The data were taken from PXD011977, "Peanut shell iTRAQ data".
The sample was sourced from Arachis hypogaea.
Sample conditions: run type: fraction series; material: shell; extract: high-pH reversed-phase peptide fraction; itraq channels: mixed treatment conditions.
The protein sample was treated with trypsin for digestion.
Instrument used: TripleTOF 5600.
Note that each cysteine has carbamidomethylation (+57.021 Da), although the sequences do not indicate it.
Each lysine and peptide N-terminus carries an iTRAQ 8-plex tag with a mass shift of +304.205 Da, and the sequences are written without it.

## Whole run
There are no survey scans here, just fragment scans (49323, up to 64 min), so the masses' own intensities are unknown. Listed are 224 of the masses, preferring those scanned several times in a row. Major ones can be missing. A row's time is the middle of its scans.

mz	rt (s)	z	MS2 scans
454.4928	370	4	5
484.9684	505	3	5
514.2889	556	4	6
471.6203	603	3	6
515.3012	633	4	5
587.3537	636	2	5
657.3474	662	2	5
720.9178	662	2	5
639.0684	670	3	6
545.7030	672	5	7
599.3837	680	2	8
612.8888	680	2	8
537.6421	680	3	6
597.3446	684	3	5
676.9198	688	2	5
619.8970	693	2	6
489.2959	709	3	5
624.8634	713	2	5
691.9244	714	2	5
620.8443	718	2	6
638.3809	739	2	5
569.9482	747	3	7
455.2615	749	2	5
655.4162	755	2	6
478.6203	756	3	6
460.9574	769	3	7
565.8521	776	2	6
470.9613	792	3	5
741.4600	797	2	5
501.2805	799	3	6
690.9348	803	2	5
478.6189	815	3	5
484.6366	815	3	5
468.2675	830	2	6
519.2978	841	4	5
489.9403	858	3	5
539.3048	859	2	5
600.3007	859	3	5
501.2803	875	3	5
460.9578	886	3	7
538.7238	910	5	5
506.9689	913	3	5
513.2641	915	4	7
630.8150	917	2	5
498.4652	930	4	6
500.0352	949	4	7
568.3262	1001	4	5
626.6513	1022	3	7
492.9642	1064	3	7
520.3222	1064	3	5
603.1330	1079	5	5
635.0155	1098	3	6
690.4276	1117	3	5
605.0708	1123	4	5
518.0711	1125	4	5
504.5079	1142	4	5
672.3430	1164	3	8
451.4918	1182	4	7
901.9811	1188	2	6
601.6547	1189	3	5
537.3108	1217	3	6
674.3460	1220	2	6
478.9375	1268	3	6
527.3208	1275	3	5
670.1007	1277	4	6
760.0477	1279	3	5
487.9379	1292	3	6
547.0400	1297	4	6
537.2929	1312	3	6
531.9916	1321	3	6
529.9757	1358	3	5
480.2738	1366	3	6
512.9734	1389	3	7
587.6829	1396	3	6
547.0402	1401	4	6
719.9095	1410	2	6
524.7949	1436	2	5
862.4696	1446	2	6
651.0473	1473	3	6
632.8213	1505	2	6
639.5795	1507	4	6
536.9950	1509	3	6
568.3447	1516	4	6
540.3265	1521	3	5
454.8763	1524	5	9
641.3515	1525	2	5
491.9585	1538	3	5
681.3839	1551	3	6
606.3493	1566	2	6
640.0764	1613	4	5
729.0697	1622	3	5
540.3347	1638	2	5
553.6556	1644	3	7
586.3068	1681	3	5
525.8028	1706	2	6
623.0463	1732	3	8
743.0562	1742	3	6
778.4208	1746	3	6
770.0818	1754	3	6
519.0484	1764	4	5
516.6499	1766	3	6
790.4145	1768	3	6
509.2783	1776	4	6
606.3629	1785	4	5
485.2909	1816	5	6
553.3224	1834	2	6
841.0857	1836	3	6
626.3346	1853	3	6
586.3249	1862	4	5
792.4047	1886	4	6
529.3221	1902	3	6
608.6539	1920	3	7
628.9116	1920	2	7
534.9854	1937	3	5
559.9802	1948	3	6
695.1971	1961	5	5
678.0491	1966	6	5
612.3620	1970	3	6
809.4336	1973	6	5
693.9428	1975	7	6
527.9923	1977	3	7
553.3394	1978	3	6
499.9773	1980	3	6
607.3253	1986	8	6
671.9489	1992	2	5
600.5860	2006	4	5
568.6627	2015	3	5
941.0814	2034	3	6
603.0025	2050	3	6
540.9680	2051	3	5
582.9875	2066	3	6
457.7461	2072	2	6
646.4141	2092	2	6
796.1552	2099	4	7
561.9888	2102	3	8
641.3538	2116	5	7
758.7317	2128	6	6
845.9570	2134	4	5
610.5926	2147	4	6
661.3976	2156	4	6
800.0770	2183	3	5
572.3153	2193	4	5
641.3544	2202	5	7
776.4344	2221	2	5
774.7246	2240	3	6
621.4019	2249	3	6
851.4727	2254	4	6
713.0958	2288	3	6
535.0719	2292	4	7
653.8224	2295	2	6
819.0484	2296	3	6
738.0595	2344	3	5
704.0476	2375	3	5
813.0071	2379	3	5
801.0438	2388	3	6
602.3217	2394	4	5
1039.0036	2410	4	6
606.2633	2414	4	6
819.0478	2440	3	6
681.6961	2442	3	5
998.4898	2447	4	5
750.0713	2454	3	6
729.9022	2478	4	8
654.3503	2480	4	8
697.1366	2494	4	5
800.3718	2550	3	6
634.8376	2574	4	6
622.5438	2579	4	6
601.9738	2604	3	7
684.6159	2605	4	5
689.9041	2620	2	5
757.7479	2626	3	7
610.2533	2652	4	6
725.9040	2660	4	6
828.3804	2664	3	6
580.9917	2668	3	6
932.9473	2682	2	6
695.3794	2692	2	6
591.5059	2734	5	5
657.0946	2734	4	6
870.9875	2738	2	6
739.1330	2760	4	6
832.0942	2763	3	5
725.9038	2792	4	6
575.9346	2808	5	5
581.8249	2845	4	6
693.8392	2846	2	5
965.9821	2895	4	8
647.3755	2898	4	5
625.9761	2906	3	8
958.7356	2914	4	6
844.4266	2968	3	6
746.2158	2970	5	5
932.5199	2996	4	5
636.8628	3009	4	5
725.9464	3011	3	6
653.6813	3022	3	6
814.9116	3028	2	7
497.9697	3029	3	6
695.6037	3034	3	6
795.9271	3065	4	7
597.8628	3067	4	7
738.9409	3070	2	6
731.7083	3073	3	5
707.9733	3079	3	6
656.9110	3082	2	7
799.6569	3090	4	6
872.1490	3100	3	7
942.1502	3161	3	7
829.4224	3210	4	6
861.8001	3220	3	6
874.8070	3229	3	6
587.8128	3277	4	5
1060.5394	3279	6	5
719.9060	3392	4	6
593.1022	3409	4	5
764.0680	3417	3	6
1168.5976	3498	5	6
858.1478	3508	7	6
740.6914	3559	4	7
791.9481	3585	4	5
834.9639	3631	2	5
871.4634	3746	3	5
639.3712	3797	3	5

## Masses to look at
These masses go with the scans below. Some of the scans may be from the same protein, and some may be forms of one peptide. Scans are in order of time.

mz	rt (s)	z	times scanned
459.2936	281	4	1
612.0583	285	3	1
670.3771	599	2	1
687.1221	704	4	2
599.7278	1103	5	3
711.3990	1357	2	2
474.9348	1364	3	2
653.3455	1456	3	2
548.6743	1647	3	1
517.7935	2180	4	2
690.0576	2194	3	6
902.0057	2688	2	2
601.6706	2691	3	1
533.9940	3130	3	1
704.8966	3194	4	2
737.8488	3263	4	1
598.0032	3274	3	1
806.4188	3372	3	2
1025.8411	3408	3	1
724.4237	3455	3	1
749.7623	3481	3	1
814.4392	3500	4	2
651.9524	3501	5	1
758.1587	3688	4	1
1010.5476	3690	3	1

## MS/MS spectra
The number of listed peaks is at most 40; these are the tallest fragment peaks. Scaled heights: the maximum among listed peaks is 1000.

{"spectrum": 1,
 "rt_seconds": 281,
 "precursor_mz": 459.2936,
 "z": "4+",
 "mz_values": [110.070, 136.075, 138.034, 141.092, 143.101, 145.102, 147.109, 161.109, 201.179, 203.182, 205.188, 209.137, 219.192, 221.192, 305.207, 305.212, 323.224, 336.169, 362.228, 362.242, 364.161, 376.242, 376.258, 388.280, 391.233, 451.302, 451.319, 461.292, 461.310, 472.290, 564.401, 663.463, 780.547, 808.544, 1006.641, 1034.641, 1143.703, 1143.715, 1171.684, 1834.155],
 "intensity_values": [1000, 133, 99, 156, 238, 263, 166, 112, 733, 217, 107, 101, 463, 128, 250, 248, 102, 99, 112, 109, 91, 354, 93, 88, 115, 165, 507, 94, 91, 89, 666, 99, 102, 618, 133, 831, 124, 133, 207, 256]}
Likeliest peptide: AKPEHVIK
Certainty: secure, 99%
Also possible: -
From: soluble epoxide hydrolase (Ahy_B06g081002, A0A444YJP7)
Fragment matches:
451.319	y1+
564.401	y2+
663.463	y3+
376.242	b1+
808.544	b2+
1034.641	b4+
1171.684	b5+
391.233	b5+++
780.547	a2+
1006.641	a4+
1143.703	a5+
1834.155	parent+
364.161	internal PEH
110.070	imm(H)
305.212	cleaved tag

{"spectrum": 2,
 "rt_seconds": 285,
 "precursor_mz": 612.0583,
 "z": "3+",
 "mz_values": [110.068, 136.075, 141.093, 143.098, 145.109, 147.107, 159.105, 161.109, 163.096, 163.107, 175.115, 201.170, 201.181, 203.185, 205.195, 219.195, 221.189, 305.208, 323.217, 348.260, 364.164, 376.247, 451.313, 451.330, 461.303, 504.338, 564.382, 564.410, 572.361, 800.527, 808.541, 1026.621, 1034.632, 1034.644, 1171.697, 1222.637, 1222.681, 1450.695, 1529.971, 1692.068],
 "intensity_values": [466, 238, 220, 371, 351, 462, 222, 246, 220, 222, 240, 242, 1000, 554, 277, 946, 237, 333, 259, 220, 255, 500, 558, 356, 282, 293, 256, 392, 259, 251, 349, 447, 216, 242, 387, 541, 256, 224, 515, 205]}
The same neutral mass as scan 1, in a different charge state and at about the same time. Shared peaks include that scan's b1+, b2+, b4+, b5+ and y1+.
Likeliest peptide: AKPEHVIK
Certainty: secure, 99%
Also possible: -
From: soluble epoxide hydrolase (Ahy_B06g081002, A0A444YJP7)
Fragment matches:
451.313	y1+
800.527	y4+
1026.621	y6+
376.247	b1+
808.541	b2+
1034.644	b4+
1171.697	b5+
348.260	a1+
110.068	imm(H)
305.208	cleaved tag

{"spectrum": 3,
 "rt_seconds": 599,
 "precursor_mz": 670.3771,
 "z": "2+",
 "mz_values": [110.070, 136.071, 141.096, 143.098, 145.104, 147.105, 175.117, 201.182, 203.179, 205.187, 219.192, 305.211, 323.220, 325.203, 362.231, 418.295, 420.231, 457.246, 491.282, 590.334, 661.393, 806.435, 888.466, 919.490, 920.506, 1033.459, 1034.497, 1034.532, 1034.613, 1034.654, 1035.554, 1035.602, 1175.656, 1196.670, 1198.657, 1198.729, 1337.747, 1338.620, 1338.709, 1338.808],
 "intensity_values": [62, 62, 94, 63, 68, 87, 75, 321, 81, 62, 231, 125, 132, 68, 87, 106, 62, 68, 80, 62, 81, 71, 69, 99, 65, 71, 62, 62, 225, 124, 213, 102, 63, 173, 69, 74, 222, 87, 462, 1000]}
Likeliest peptide: GEIVYPTTR
Certainty: probable, 90%
Also possible: -
From: low-specificity L-threonine aldolase (DS421_19g654720, A0A6B9V8D9)
Fragment matches:
175.117	y1+
362.231	b1+
491.282	b2+
457.246	y4-NH3+
305.211	cleaved tag

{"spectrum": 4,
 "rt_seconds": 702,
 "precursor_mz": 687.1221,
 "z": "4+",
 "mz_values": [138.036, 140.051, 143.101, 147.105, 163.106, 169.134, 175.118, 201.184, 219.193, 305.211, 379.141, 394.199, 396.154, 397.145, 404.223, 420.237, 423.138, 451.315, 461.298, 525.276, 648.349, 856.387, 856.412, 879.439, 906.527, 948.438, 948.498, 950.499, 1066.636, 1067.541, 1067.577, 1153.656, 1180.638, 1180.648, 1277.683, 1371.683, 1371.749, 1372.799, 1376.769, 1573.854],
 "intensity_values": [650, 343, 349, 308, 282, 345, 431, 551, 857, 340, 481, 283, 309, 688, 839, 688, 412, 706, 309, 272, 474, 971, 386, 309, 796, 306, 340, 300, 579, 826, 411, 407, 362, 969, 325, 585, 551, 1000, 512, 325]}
Likeliest peptide: RPQHEDIPVQSFTPEQTK
Certainty: probable, 90%
Also possible: -
From: TOM1-like protein (Ahy_B05g078716, A0A444Z7S9)
Fragment matches:
451.315	y1+
906.527	y5+
1067.541	b6+
1180.638	b7+
1277.683	b8+
1376.769	b9+
525.276	b6-H2O++
1573.854	b11-H2O+
305.211	cleaved tag

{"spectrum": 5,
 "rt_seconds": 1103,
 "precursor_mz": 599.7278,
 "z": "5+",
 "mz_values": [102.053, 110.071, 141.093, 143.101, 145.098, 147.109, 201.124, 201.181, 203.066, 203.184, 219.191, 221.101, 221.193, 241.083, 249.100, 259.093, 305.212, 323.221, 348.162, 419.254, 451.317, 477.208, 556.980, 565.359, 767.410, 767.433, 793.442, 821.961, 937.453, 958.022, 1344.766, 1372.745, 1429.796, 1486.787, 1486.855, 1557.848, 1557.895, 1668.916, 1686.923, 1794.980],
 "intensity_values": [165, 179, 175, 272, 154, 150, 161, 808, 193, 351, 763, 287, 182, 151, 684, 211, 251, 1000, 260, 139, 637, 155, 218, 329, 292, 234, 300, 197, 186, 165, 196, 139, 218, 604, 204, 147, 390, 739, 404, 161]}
Likeliest peptide: unidentified

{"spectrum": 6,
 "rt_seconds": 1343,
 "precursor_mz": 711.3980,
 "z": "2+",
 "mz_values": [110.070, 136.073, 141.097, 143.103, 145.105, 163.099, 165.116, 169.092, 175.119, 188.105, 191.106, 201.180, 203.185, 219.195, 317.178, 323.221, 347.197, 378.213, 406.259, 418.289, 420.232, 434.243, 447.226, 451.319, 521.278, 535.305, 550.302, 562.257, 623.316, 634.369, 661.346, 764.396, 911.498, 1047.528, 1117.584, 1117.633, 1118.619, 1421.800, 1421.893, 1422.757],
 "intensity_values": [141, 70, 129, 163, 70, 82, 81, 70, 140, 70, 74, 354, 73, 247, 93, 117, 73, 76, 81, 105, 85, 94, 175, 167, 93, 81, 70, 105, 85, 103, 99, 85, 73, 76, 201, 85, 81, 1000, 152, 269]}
Likeliest peptide: ESLLIDASNR
Certainty: probable, 90%
Also possible: -
From: Poly [ADP-ribose] polymerase (Ahy_B06g079884, A0A444YGG5)
Fragment matches:
175.119	y1+
447.226	y4+
562.257	y5+
521.278	b2+
634.369	b3+
406.259	a1+

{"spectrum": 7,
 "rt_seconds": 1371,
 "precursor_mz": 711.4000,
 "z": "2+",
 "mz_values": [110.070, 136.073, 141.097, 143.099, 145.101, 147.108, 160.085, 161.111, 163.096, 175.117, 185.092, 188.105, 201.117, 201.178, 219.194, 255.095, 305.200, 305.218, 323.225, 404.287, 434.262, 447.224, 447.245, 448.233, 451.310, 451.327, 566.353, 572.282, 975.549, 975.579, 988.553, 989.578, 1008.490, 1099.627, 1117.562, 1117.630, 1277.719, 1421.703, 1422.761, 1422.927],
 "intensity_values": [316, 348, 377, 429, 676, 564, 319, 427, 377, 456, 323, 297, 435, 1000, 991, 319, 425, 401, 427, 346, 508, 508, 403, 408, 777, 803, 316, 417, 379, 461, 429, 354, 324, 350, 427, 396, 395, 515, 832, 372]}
Likeliest peptide: ESLLIDASNR
Certainty: probable, 90%
Also possible: -
From: Poly [ADP-ribose] polymerase (Ahy_B06g079884, A0A444YGG5)
Fragment matches:
175.117	y1+
447.224	y4+
988.553	y9+
434.262	b1+
975.579	b6+
305.218	cleaved tag

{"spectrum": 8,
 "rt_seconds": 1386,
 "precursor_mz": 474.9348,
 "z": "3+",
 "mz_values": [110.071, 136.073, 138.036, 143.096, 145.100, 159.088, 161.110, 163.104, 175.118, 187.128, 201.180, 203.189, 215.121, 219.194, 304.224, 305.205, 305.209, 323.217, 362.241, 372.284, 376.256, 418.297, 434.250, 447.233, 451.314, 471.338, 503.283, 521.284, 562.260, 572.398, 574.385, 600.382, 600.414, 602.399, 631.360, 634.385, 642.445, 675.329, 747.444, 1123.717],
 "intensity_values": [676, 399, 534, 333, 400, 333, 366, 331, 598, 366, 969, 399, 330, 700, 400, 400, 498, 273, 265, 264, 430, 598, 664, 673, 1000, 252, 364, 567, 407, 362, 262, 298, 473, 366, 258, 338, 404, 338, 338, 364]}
Likeliest peptide: ESLLIDASNR via the M+1 peak
Certainty: secure, 99%
Also possible: -
From: Poly [ADP-ribose] polymerase (Ahy_B06g079884, A0A444YGG5)
Fragment matches:
175.118	y1+
447.233	y4+
562.260	y5+
675.329	y6+
434.250	b1+
521.284	b2+
747.444	b4+
503.283	b2-H2O+
305.209	cleaved tag

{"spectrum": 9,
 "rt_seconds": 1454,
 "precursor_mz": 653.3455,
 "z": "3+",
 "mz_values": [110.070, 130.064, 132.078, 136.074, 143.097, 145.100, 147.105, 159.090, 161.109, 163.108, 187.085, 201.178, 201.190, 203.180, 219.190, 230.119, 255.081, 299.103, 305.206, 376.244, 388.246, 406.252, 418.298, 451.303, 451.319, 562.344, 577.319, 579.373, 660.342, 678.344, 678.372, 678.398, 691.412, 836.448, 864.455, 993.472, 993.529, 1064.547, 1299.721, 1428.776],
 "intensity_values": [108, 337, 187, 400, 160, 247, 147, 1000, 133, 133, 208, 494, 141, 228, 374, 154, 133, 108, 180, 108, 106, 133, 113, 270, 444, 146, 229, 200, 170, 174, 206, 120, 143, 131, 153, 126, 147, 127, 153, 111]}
Likeliest peptide: TGNTWEAWEQK
Certainty: secure, 99%
Also possible: -
From: Poly [ADP-ribose] polymerase (Ahy_B06g079884, A0A444YGG5)
Fragment matches:
451.319	y1+
579.373	y2+
577.319	b3+
678.372	b4+
864.455	b5+
1064.547	b7+
562.344	y2-NH3+
159.090	imm(W)

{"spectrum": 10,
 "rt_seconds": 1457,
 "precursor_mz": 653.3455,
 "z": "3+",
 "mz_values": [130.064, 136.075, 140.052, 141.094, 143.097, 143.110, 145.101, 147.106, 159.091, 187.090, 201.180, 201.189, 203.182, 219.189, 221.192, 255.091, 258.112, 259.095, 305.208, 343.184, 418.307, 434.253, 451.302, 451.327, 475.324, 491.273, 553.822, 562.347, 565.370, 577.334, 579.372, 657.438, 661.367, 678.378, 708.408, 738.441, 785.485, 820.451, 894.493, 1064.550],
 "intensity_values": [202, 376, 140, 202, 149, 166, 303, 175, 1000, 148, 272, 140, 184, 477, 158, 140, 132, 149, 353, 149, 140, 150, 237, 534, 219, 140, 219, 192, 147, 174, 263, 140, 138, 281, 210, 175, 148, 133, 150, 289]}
The same precursor as scan 9 and at about the same time. Shared peaks include scan 9's b4+, b7+, y1+ and y2+.
Likeliest peptide: TGNTWEAWEQK
Certainty: secure, 99%
Also possible: -
From: Poly [ADP-ribose] polymerase (Ahy_B06g079884, A0A444YGG5)
Fragment matches:
451.327	y1+
579.372	y2+
708.408	y3+
894.493	y4+
577.334	b3+
678.378	b4+
1064.550	b7+
562.347	y2-NH3+
159.091	imm(W)

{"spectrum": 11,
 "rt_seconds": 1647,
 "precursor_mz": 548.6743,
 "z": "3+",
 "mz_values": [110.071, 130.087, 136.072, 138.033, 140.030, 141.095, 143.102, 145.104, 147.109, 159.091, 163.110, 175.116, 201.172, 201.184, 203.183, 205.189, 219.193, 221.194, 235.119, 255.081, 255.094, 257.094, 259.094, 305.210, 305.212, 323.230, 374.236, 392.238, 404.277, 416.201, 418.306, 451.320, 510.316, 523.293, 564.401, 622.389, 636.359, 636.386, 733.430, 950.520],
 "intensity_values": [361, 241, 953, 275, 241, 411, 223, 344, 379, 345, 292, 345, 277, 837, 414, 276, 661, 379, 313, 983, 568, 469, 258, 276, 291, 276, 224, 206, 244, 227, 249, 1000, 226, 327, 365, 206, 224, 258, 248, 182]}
Likeliest peptide: SMLPLPHLK
Certainty: secure, 99%
Also possible: -
From: SWIM-type domain-containing protein (Ahy_B09g097324, A0A444XP13)
Fragment matches:
451.320	y1+
564.401	y2+
392.238	b1+
523.293	b2+
636.359	b3+
733.430	b4+
110.071	imm(H)
305.212	cleaved tag

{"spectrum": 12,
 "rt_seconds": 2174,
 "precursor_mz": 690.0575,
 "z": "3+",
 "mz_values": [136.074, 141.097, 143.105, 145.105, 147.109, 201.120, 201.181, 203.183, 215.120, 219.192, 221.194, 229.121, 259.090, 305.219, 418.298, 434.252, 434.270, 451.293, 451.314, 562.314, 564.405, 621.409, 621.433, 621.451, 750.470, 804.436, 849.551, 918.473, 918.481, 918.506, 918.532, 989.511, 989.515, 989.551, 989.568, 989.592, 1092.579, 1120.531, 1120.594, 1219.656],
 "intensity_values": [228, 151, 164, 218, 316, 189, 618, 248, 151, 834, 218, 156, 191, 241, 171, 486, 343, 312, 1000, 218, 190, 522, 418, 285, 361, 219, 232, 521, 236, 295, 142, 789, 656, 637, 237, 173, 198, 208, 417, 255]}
Likeliest peptide: EQELNAMVVEGIK
Certainty: secure, 99%
Also possible: -
From: Uncharacterized protein (Ahy_A04g017756, A0A445DBY4)
Fragment matches:
451.314	y1+
564.405	y2+
621.433	y3+
750.470	y4+
849.551	y5+
434.252	b1+
562.314	b2+
804.436	b4+
918.481	b5+
989.515	b6+

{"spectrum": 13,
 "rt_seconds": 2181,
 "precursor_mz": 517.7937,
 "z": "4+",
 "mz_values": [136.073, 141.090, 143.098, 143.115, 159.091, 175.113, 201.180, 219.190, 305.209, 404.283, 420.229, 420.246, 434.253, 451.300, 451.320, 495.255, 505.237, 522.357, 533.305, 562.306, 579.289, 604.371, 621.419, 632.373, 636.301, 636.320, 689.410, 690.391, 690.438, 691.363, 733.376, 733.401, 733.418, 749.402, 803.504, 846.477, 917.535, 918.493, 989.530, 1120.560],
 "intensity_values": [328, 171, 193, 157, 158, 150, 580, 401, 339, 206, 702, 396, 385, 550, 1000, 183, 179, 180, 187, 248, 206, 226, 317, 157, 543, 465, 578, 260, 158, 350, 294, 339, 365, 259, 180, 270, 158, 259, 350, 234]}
The same neutral mass as scan 12, in a different charge state and at about the same time. Shared peaks include scan 12's b1+, b2+, b5+, b6+, y1+ and y3+.
Likeliest peptide: EQELNAMVVEGIK
Certainty: secure, 99%
Also possible: -
From: Uncharacterized protein (Ahy_A04g017756, A0A445DBY4)
Fragment matches:
451.320	y1+
621.419	y3+
689.410	y10++
434.253	b1+
562.306	b2+
691.363	b3+
918.493	b5+
989.530	b6+
1120.560	b7+

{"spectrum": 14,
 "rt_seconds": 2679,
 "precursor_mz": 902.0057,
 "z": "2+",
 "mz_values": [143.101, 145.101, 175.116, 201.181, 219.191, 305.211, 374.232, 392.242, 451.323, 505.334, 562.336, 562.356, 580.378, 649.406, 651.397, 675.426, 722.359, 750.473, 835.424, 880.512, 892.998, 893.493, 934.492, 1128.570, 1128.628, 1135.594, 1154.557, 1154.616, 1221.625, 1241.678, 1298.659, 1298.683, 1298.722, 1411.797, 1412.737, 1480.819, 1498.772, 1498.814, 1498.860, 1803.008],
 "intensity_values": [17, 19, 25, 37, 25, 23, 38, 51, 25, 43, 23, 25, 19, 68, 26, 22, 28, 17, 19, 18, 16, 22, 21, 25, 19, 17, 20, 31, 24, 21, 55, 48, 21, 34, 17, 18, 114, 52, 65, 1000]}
Likeliest peptide: SIGISNYDIFLTR
Certainty: probable, 95%
Also possible: -
From: NADP-dependent oxidoreductase domain-containing protein (Ahy_B03g068028, A0A445A8S3)
Fragment matches:
175.116	y1+
649.406	y5+
1128.570	y9+
1298.683	y11+
392.242	b1+
505.334	b2+
562.356	b3+
675.426	b4+
1154.616	b8+
892.998	parent-H2O++
893.493	parent-NH3++
1803.008	parent+

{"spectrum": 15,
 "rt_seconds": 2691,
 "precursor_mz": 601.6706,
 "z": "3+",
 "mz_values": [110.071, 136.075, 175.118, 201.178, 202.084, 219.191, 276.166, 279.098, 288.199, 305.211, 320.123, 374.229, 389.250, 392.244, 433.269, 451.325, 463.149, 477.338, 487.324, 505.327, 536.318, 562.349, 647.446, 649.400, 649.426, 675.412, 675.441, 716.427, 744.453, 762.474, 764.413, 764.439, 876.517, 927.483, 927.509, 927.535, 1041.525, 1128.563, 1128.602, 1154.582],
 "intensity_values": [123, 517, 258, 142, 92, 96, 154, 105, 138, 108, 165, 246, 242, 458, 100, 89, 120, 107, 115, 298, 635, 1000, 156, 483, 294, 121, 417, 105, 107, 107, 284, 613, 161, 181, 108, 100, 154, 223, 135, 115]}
The same neutral mass as scan 14, at another charge and at about the same time. Shared peaks include that scan's b1+, b2+, b3+, b4+, y1+, y5+ and y9+.
Likeliest peptide: SIGISNYDIFLTR
Certainty: secure, 99%
Also possible: -
From: NADP-dependent oxidoreductase domain-containing protein (Ahy_B03g068028, A0A445A8S3)
Fragment matches:
175.118	y1+
276.166	y2+
389.250	y3+
536.318	y4+
649.400	y5+
764.439	y6+
927.483	y7+
1041.525	y8+
1128.563	y9+
392.244	b1+
505.327	b2+
562.349	b3+
675.441	b4+
762.474	b5+
876.517	b6+
1154.582	b8+
487.324	b2-H2O+
744.453	b5-H2O+
477.338	a2+
202.084	internal SN
279.098	internal YD
136.075	imm(Y)
305.211	cleaved tag

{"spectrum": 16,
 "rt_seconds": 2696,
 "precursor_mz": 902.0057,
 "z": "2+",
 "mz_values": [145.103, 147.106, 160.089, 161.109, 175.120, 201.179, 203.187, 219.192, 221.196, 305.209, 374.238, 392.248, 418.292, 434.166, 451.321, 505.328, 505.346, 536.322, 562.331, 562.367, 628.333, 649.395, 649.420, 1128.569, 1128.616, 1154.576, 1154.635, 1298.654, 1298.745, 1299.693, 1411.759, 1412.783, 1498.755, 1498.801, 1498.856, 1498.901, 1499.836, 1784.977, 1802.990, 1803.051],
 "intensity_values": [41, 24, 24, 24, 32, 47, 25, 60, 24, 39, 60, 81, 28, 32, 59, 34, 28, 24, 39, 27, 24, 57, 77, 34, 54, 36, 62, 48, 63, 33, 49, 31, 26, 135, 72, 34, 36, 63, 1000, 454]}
Same precursor as scan 14 and at about the same time. Recurring here: that scan's b1+, b2+, y1+, y5+, y9+ and y11+.
Likeliest peptide: SIGISNYDIFLTR
Certainty: probable, 90%
Also possible: -
From: NADP-dependent oxidoreductase domain-containing protein (Ahy_B03g068028, A0A445A8S3)
Fragment matches:
175.120	y1+
536.322	y4+
649.395	y5+
1128.569	y9+
1298.654	y11+
1411.759	y12+
392.248	b1+
505.328	b2+
1802.990	parent+

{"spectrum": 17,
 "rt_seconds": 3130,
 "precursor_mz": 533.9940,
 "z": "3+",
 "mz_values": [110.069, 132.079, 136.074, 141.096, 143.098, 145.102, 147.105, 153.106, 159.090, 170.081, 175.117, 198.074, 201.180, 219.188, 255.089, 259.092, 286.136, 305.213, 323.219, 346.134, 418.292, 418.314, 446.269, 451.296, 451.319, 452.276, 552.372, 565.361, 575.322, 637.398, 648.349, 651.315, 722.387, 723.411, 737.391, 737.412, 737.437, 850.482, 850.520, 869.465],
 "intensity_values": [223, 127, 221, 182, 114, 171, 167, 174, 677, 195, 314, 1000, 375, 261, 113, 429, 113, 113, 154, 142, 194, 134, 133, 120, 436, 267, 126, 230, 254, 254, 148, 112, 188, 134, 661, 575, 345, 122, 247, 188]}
Likeliest peptide: FLGDIIWK
Certainty: secure, 99%
Also possible: -
From: Arsenical pump-driving ATPase (DS421_19g664650, A0A6B9VDR0)
Fragment matches:
451.319	y1+
637.398	y2+
452.276	b1+
565.361	b2+
737.412	b4+
850.482	b5+
286.136	internal LGD
159.090	imm(W)
305.213	cleaved tag

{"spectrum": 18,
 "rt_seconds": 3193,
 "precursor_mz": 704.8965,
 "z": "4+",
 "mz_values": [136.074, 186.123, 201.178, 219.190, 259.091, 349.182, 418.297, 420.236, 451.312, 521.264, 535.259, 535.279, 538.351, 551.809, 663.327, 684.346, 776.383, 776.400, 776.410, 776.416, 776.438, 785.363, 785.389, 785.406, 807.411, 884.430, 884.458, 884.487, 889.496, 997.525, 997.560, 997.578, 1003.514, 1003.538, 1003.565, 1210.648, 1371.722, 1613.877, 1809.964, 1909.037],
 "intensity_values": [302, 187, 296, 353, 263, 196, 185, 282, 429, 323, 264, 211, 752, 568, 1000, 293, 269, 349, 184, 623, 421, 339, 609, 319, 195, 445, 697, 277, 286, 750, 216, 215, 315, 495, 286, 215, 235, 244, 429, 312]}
Likeliest peptide: LACVNWVSHLEPVVAEGLSK
Certainty: probable, 90%
Also possible: -
From: Uncharacterized protein (Ahy_B03g062315, A0A444ZU81)
Fragment matches:
451.312	y1+
538.351	y2+
418.297	b1+
1371.722	b9+
807.411	b11++
1809.964	b13+
1909.037	b14+

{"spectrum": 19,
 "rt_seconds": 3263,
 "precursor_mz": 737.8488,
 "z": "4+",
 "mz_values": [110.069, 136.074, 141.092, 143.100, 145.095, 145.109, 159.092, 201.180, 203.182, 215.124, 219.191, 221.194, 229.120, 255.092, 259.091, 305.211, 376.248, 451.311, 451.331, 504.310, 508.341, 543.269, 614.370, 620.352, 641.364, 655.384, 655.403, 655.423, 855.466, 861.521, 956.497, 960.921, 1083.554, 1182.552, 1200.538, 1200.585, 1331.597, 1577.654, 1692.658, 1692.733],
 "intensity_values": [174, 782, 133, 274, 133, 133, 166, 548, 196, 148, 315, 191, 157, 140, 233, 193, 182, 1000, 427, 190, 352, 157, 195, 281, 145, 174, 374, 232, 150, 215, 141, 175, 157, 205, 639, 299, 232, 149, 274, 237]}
Likeliest peptide: AAGHGGSNEDMMDDLDEMIFGK
Certainty: secure, 99%
Also possible: -
From: TOM1-like protein (Ahy_B05g078716, A0A444Z7S9)
Fragment matches:
451.311	y1+
508.341	y2+
655.403	y3+
376.248	b1+
504.310	b3+
641.364	b4+
956.497	b8+
543.269	b9++
1200.538	b10+
1331.597	b11+
1577.654	b13+
1692.658	b14+
960.921	b16++
1182.552	b10-H2O+
229.120	internal DL
110.069	imm(H)
305.211	cleaved tag

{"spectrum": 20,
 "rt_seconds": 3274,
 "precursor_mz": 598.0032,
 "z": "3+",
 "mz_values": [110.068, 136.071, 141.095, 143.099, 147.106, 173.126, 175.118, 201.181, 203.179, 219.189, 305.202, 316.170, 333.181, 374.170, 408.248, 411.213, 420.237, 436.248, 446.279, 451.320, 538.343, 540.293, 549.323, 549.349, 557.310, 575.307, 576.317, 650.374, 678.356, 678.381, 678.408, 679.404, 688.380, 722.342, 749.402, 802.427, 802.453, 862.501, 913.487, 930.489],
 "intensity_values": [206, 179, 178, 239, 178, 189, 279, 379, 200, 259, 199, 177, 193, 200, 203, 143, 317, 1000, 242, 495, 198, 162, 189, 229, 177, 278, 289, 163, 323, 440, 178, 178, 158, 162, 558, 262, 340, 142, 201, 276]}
Likeliest peptide: MLEALQNIEIASR
Certainty: secure, 99%
Also possible: -
From: Poly [ADP-ribose] polymerase (Ahy_B06g079884, A0A444YGG5)
Fragment matches:
175.118	y1+
333.181	y3+
446.279	y4+
575.307	y5+
688.380	y6+
802.453	y7+
930.489	y8+
436.248	b1+
549.323	b2+
678.381	b3+
749.402	b4+
862.501	b5+
557.310	y5-H2O+
913.487	y8-NH3+
408.248	a1+
650.374	a3+

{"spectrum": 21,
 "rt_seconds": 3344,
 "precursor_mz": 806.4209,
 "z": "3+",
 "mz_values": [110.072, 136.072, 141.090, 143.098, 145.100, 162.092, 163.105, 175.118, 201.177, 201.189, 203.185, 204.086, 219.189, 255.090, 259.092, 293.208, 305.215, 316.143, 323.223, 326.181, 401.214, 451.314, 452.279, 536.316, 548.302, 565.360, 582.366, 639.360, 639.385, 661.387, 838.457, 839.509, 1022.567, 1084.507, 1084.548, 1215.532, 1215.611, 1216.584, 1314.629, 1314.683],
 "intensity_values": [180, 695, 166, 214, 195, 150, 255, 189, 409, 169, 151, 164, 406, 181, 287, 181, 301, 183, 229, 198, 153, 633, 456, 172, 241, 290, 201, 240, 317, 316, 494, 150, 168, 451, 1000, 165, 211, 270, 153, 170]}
Likeliest peptide: FITGDMDMVYTSLGMK
Certainty: secure, 99%
Also possible: -
From: soluble epoxide hydrolase (Ahy_B06g081002, A0A444YJP7)
Fragment matches:
451.314	y1+
582.366	y2+
639.385	y3+
839.509	y5+
452.279	b1+
565.360	b2+
838.457	b5+
1084.548	b7+
1314.629	b9+
136.072	imm(Y)

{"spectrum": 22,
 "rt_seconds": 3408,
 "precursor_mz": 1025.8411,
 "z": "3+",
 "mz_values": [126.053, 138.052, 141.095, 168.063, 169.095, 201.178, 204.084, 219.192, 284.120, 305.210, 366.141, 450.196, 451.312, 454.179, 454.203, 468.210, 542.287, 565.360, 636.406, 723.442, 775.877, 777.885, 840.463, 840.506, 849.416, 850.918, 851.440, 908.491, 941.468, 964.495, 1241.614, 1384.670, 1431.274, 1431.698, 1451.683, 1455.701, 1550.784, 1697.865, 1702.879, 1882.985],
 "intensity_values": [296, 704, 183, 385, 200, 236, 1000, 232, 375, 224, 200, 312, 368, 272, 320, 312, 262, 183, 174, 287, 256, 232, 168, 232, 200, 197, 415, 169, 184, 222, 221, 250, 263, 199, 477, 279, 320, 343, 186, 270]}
Likeliest peptide: no confident match

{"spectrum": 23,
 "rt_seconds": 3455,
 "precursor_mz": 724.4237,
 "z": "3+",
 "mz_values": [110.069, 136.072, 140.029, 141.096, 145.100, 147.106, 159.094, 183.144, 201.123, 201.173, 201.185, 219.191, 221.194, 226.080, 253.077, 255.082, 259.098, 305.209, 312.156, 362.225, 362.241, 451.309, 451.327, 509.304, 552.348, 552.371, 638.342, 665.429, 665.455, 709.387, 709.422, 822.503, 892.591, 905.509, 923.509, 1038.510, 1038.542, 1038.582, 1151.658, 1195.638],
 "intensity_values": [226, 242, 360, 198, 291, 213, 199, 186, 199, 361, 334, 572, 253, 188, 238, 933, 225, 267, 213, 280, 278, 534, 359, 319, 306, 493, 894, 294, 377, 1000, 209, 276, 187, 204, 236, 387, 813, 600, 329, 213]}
Likeliest peptide: GFEALTDIQNLLTK
Certainty: secure, 99%
Also possible: -
From: Poly [ADP-ribose] polymerase (Ahy_B06g079884, A0A444YGG5)
Fragment matches:
451.327	y1+
552.371	y2+
665.455	y3+
892.591	y5+
905.509	y13++
362.241	b1+
509.304	b2+
638.342	b3+
709.387	b4+
923.509	b6+
1038.542	b7+

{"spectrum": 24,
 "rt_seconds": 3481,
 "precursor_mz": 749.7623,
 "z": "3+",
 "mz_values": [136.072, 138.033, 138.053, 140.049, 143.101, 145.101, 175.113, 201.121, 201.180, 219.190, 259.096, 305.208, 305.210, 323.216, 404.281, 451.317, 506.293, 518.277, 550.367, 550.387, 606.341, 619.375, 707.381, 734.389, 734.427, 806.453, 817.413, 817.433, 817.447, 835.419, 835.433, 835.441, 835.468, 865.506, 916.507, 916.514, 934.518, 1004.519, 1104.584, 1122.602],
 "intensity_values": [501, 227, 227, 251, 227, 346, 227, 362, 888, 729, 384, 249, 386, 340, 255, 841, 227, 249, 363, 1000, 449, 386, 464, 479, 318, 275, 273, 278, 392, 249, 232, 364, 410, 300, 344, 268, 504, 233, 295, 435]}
Likeliest peptide: NSLDTVTSFIDSIVK
Certainty: secure, 99%
Also possible: -
From: Rhodanese domain-containing protein (Ahy_A04g021459, A0A445DKE1)
Fragment matches:
451.317	y1+
550.387	y2+
506.293	b2+
619.375	b3+
734.389	b4+
835.441	b5+
934.518	b6+
1122.602	b8+
806.453	y12-NH3++
817.433	b5-H2O+
916.507	b6-H2O+
1104.584	b8-H2O+

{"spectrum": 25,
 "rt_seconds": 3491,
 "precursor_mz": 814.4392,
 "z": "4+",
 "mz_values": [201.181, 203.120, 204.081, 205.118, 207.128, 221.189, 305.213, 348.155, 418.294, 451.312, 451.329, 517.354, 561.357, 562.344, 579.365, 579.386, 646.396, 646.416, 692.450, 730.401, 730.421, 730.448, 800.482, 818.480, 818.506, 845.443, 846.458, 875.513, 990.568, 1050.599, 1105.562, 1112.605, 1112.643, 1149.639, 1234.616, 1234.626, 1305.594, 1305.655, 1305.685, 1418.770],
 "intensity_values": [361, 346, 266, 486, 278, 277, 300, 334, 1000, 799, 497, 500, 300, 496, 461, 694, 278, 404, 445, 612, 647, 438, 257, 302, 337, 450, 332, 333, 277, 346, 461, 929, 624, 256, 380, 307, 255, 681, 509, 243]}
Likeliest peptide: IVETAGDDEALLFEALNVNDEIQK
Certainty: probable, 90%
Also possible: -
From: TOM1-like protein (Ahy_B05g078716, A0A444Z7S9)
Fragment matches:
451.312	y1+
579.386	y2+
692.450	y3+
1149.639	y7+
418.294	b1+
646.416	b3+
818.480	b5+
875.513	b6+
1105.562	b8+
1234.616	b9+
1305.655	b10+
562.344	y2-NH3+
800.482	b5-H2O+
348.155	internal FEA
305.213	cleaved tag

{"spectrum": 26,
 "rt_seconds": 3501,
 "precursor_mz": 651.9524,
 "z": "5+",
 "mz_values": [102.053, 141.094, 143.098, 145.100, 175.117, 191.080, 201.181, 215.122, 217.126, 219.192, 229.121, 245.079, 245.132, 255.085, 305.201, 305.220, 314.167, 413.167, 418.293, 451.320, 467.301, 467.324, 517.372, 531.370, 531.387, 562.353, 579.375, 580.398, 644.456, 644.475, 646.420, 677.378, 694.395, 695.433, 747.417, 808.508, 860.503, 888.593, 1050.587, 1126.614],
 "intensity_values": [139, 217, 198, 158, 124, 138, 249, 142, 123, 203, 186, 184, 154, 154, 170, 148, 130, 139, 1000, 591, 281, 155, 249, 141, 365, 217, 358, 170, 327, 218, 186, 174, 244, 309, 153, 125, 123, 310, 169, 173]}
Likeliest peptide: IVETAGDDEALLFEALNVNDEIQK via the M+1 peak
Certainty: favoured, 80%
Also possible: IVETAGDDEALLFEALN[Deamidated]VNDEIQK (outside chance, 10%)
From: TOM1-like protein (Ahy_B05g078716, A0A444Z7S9)
Fragment matches (best match):
451.320	y1+
579.375	y2+
1050.587	y6+
418.293	b1+
517.372	b2+
646.420	b3+
562.353	y2-NH3+

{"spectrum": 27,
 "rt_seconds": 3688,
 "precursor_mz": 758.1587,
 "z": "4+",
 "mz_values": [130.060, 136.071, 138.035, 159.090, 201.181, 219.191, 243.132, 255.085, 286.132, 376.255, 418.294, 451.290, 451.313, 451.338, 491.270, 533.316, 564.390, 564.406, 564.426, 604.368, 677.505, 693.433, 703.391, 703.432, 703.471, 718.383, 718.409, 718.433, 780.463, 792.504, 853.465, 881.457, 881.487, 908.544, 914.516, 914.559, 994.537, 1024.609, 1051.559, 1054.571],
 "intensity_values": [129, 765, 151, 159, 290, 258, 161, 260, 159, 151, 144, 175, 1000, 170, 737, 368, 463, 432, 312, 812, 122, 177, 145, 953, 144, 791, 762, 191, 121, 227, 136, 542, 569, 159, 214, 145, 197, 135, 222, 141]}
Likeliest peptide: IDAVPNWTVDGIIEYMQSEIK
Certainty: secure, 99%
Also possible: -
From: Serine/threonine-protein kinase BSK1-like TPR repeats domain-containing protein (Ahy_A06g027528, A0A445CNZ8)
Fragment matches:
451.313	y1+
564.406	y2+
693.433	y3+
780.463	y4+
908.544	y5+
418.294	b1+
533.316	b2+
604.368	b3+
703.432	b4+
914.516	b6+
159.090	imm(W)

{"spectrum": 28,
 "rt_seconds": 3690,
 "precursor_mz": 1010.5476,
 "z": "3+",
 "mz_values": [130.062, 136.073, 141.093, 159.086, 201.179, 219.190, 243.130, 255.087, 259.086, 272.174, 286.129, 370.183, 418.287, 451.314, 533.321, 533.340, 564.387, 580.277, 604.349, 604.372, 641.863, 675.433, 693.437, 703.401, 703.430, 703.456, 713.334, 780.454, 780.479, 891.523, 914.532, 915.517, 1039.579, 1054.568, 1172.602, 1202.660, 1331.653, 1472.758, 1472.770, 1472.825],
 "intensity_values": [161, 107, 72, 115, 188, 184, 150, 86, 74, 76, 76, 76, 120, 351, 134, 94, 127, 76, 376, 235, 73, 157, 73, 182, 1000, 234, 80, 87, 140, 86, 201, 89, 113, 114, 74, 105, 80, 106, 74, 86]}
Same neutral mass as scan 27, in a different charge state and at about the same time. Shared peaks include scan 27's b2+, b3+, b4+, b6+, y1+, y3+ and y4+.
Likeliest peptide: IDAVPNWTVDGIIEYMQSEIK
Certainty: secure, 99%
Also possible: -
From: Serine/threonine-protein kinase BSK1-like TPR repeats domain-containing protein (Ahy_A06g027528, A0A445CNZ8)
Fragment matches:
451.314	y1+
693.437	y3+
780.479	y4+
1039.579	y6+
1202.660	y7+
533.321	b2+
604.372	b3+
703.430	b4+
914.532	b6+
1472.770	b11+
675.433	y3-H2O+
891.523	y5-NH3+

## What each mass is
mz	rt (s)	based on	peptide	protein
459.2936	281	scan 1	AKPEHVIK	soluble epoxide hydrolase (A0A444YJP7)
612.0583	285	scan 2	AKPEHVIK	soluble epoxide hydrolase (A0A444YJP7)
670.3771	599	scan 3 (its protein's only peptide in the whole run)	GEIVYPTTR	low-specificity L-threonine aldolase (A0A6B9V8D9) (rests on one peptide)
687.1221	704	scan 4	RPQHEDIPVQSFTPEQTK	TOM1-like protein (A0A444Z7S9)
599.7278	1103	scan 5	unlabelled	-
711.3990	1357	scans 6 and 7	ESLLIDASNR	Poly [ADP-ribose] polymerase (A0A444YGG5)
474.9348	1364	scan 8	ESLLIDASNR via the M+1 peak	Poly [ADP-ribose] polymerase (A0A444YGG5)
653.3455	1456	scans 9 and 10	TGNTWEAWEQK	Poly [ADP-ribose] polymerase (A0A444YGG5)
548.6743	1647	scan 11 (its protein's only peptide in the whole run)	SMLPLPHLK	SWIM-type domain-containing protein (A0A444XP13) (rests on one peptide)
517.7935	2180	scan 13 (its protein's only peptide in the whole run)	EQELNAMVVEGIK	Uncharacterized protein (A0A445DBY4) (rests on one peptide)
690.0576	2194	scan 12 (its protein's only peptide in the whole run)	EQELNAMVVEGIK	Uncharacterized protein (A0A445DBY4) (rests on one peptide)
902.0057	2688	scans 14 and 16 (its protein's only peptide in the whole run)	SIGISNYDIFLTR	NADP-dependent oxidoreductase domain-containing protein (A0A445A8S3) (rests on one peptide)
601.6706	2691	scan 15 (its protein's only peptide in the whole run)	SIGISNYDIFLTR	NADP-dependent oxidoreductase domain-containing protein (A0A445A8S3) (rests on one peptide)
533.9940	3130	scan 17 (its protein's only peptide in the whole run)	FLGDIIWK	Arsenical pump-driving ATPase (A0A6B9VDR0) (rests on one peptide)
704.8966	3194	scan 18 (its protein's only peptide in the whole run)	LACVNWVSHLEPVVAEGLSK	Uncharacterized protein (A0A444ZU81) (rests on one peptide)
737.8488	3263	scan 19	AAGHGGSNEDMMDDLDEMIFGK	TOM1-like protein (A0A444Z7S9)
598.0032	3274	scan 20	MLEALQNIEIASR	Poly [ADP-ribose] polymerase (A0A444YGG5)
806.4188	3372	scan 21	FITGDMDMVYTSLGMK	soluble epoxide hydrolase (A0A444YJP7)
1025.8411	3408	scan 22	unlabelled	-
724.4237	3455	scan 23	GFEALTDIQNLLTK	Poly [ADP-ribose] polymerase (A0A444YGG5)
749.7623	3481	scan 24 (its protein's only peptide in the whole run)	NSLDTVTSFIDSIVK	Rhodanese domain-containing protein (A0A445DKE1) (rests on one peptide)
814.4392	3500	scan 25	IVETAGDDEALLFEALNVNDEIQK	TOM1-like protein (A0A444Z7S9)
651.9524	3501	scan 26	IVETAGDDEALLFEALNVNDEIQK via the M+1 peak (uncertain)	TOM1-like protein (A0A444Z7S9)
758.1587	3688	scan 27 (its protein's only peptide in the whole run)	IDAVPNWTVDGIIEYMQSEIK	Serine/threonine-protein kinase BSK1-like TPR repeats domain-containing protein (A0A445CNZ8) (rests on one peptide)
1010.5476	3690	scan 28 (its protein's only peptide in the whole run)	IDAVPNWTVDGIIEYMQSEIK	Serine/threonine-protein kinase BSK1-like TPR repeats domain-containing protein (A0A445CNZ8) (rests on one peptide)

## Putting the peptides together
- Scans 1, 2 and 21: 2 peptides of soluble epoxide hydrolase (Ahy_B06g081002, A0A444YJP7). These scans cover residues 256-271 and 525-532 of its 676 residues.
- Scans 4, 19, 25 and 26: 3 peptides of TOM1-like protein (Ahy_B05g078716, A0A444Z7S9). These scans cover residues 208-225, 273-296 and 346-367 of its 392 residues.
- Scans 6, 7, 8, 9, 10, 20 and 23: 4 peptides of Poly [ADP-ribose] polymerase (Ahy_B06g079884, A0A444YGG5). These scans cover residues 609-619, 697-710, 718-727 and 752-764 of its 999 residues.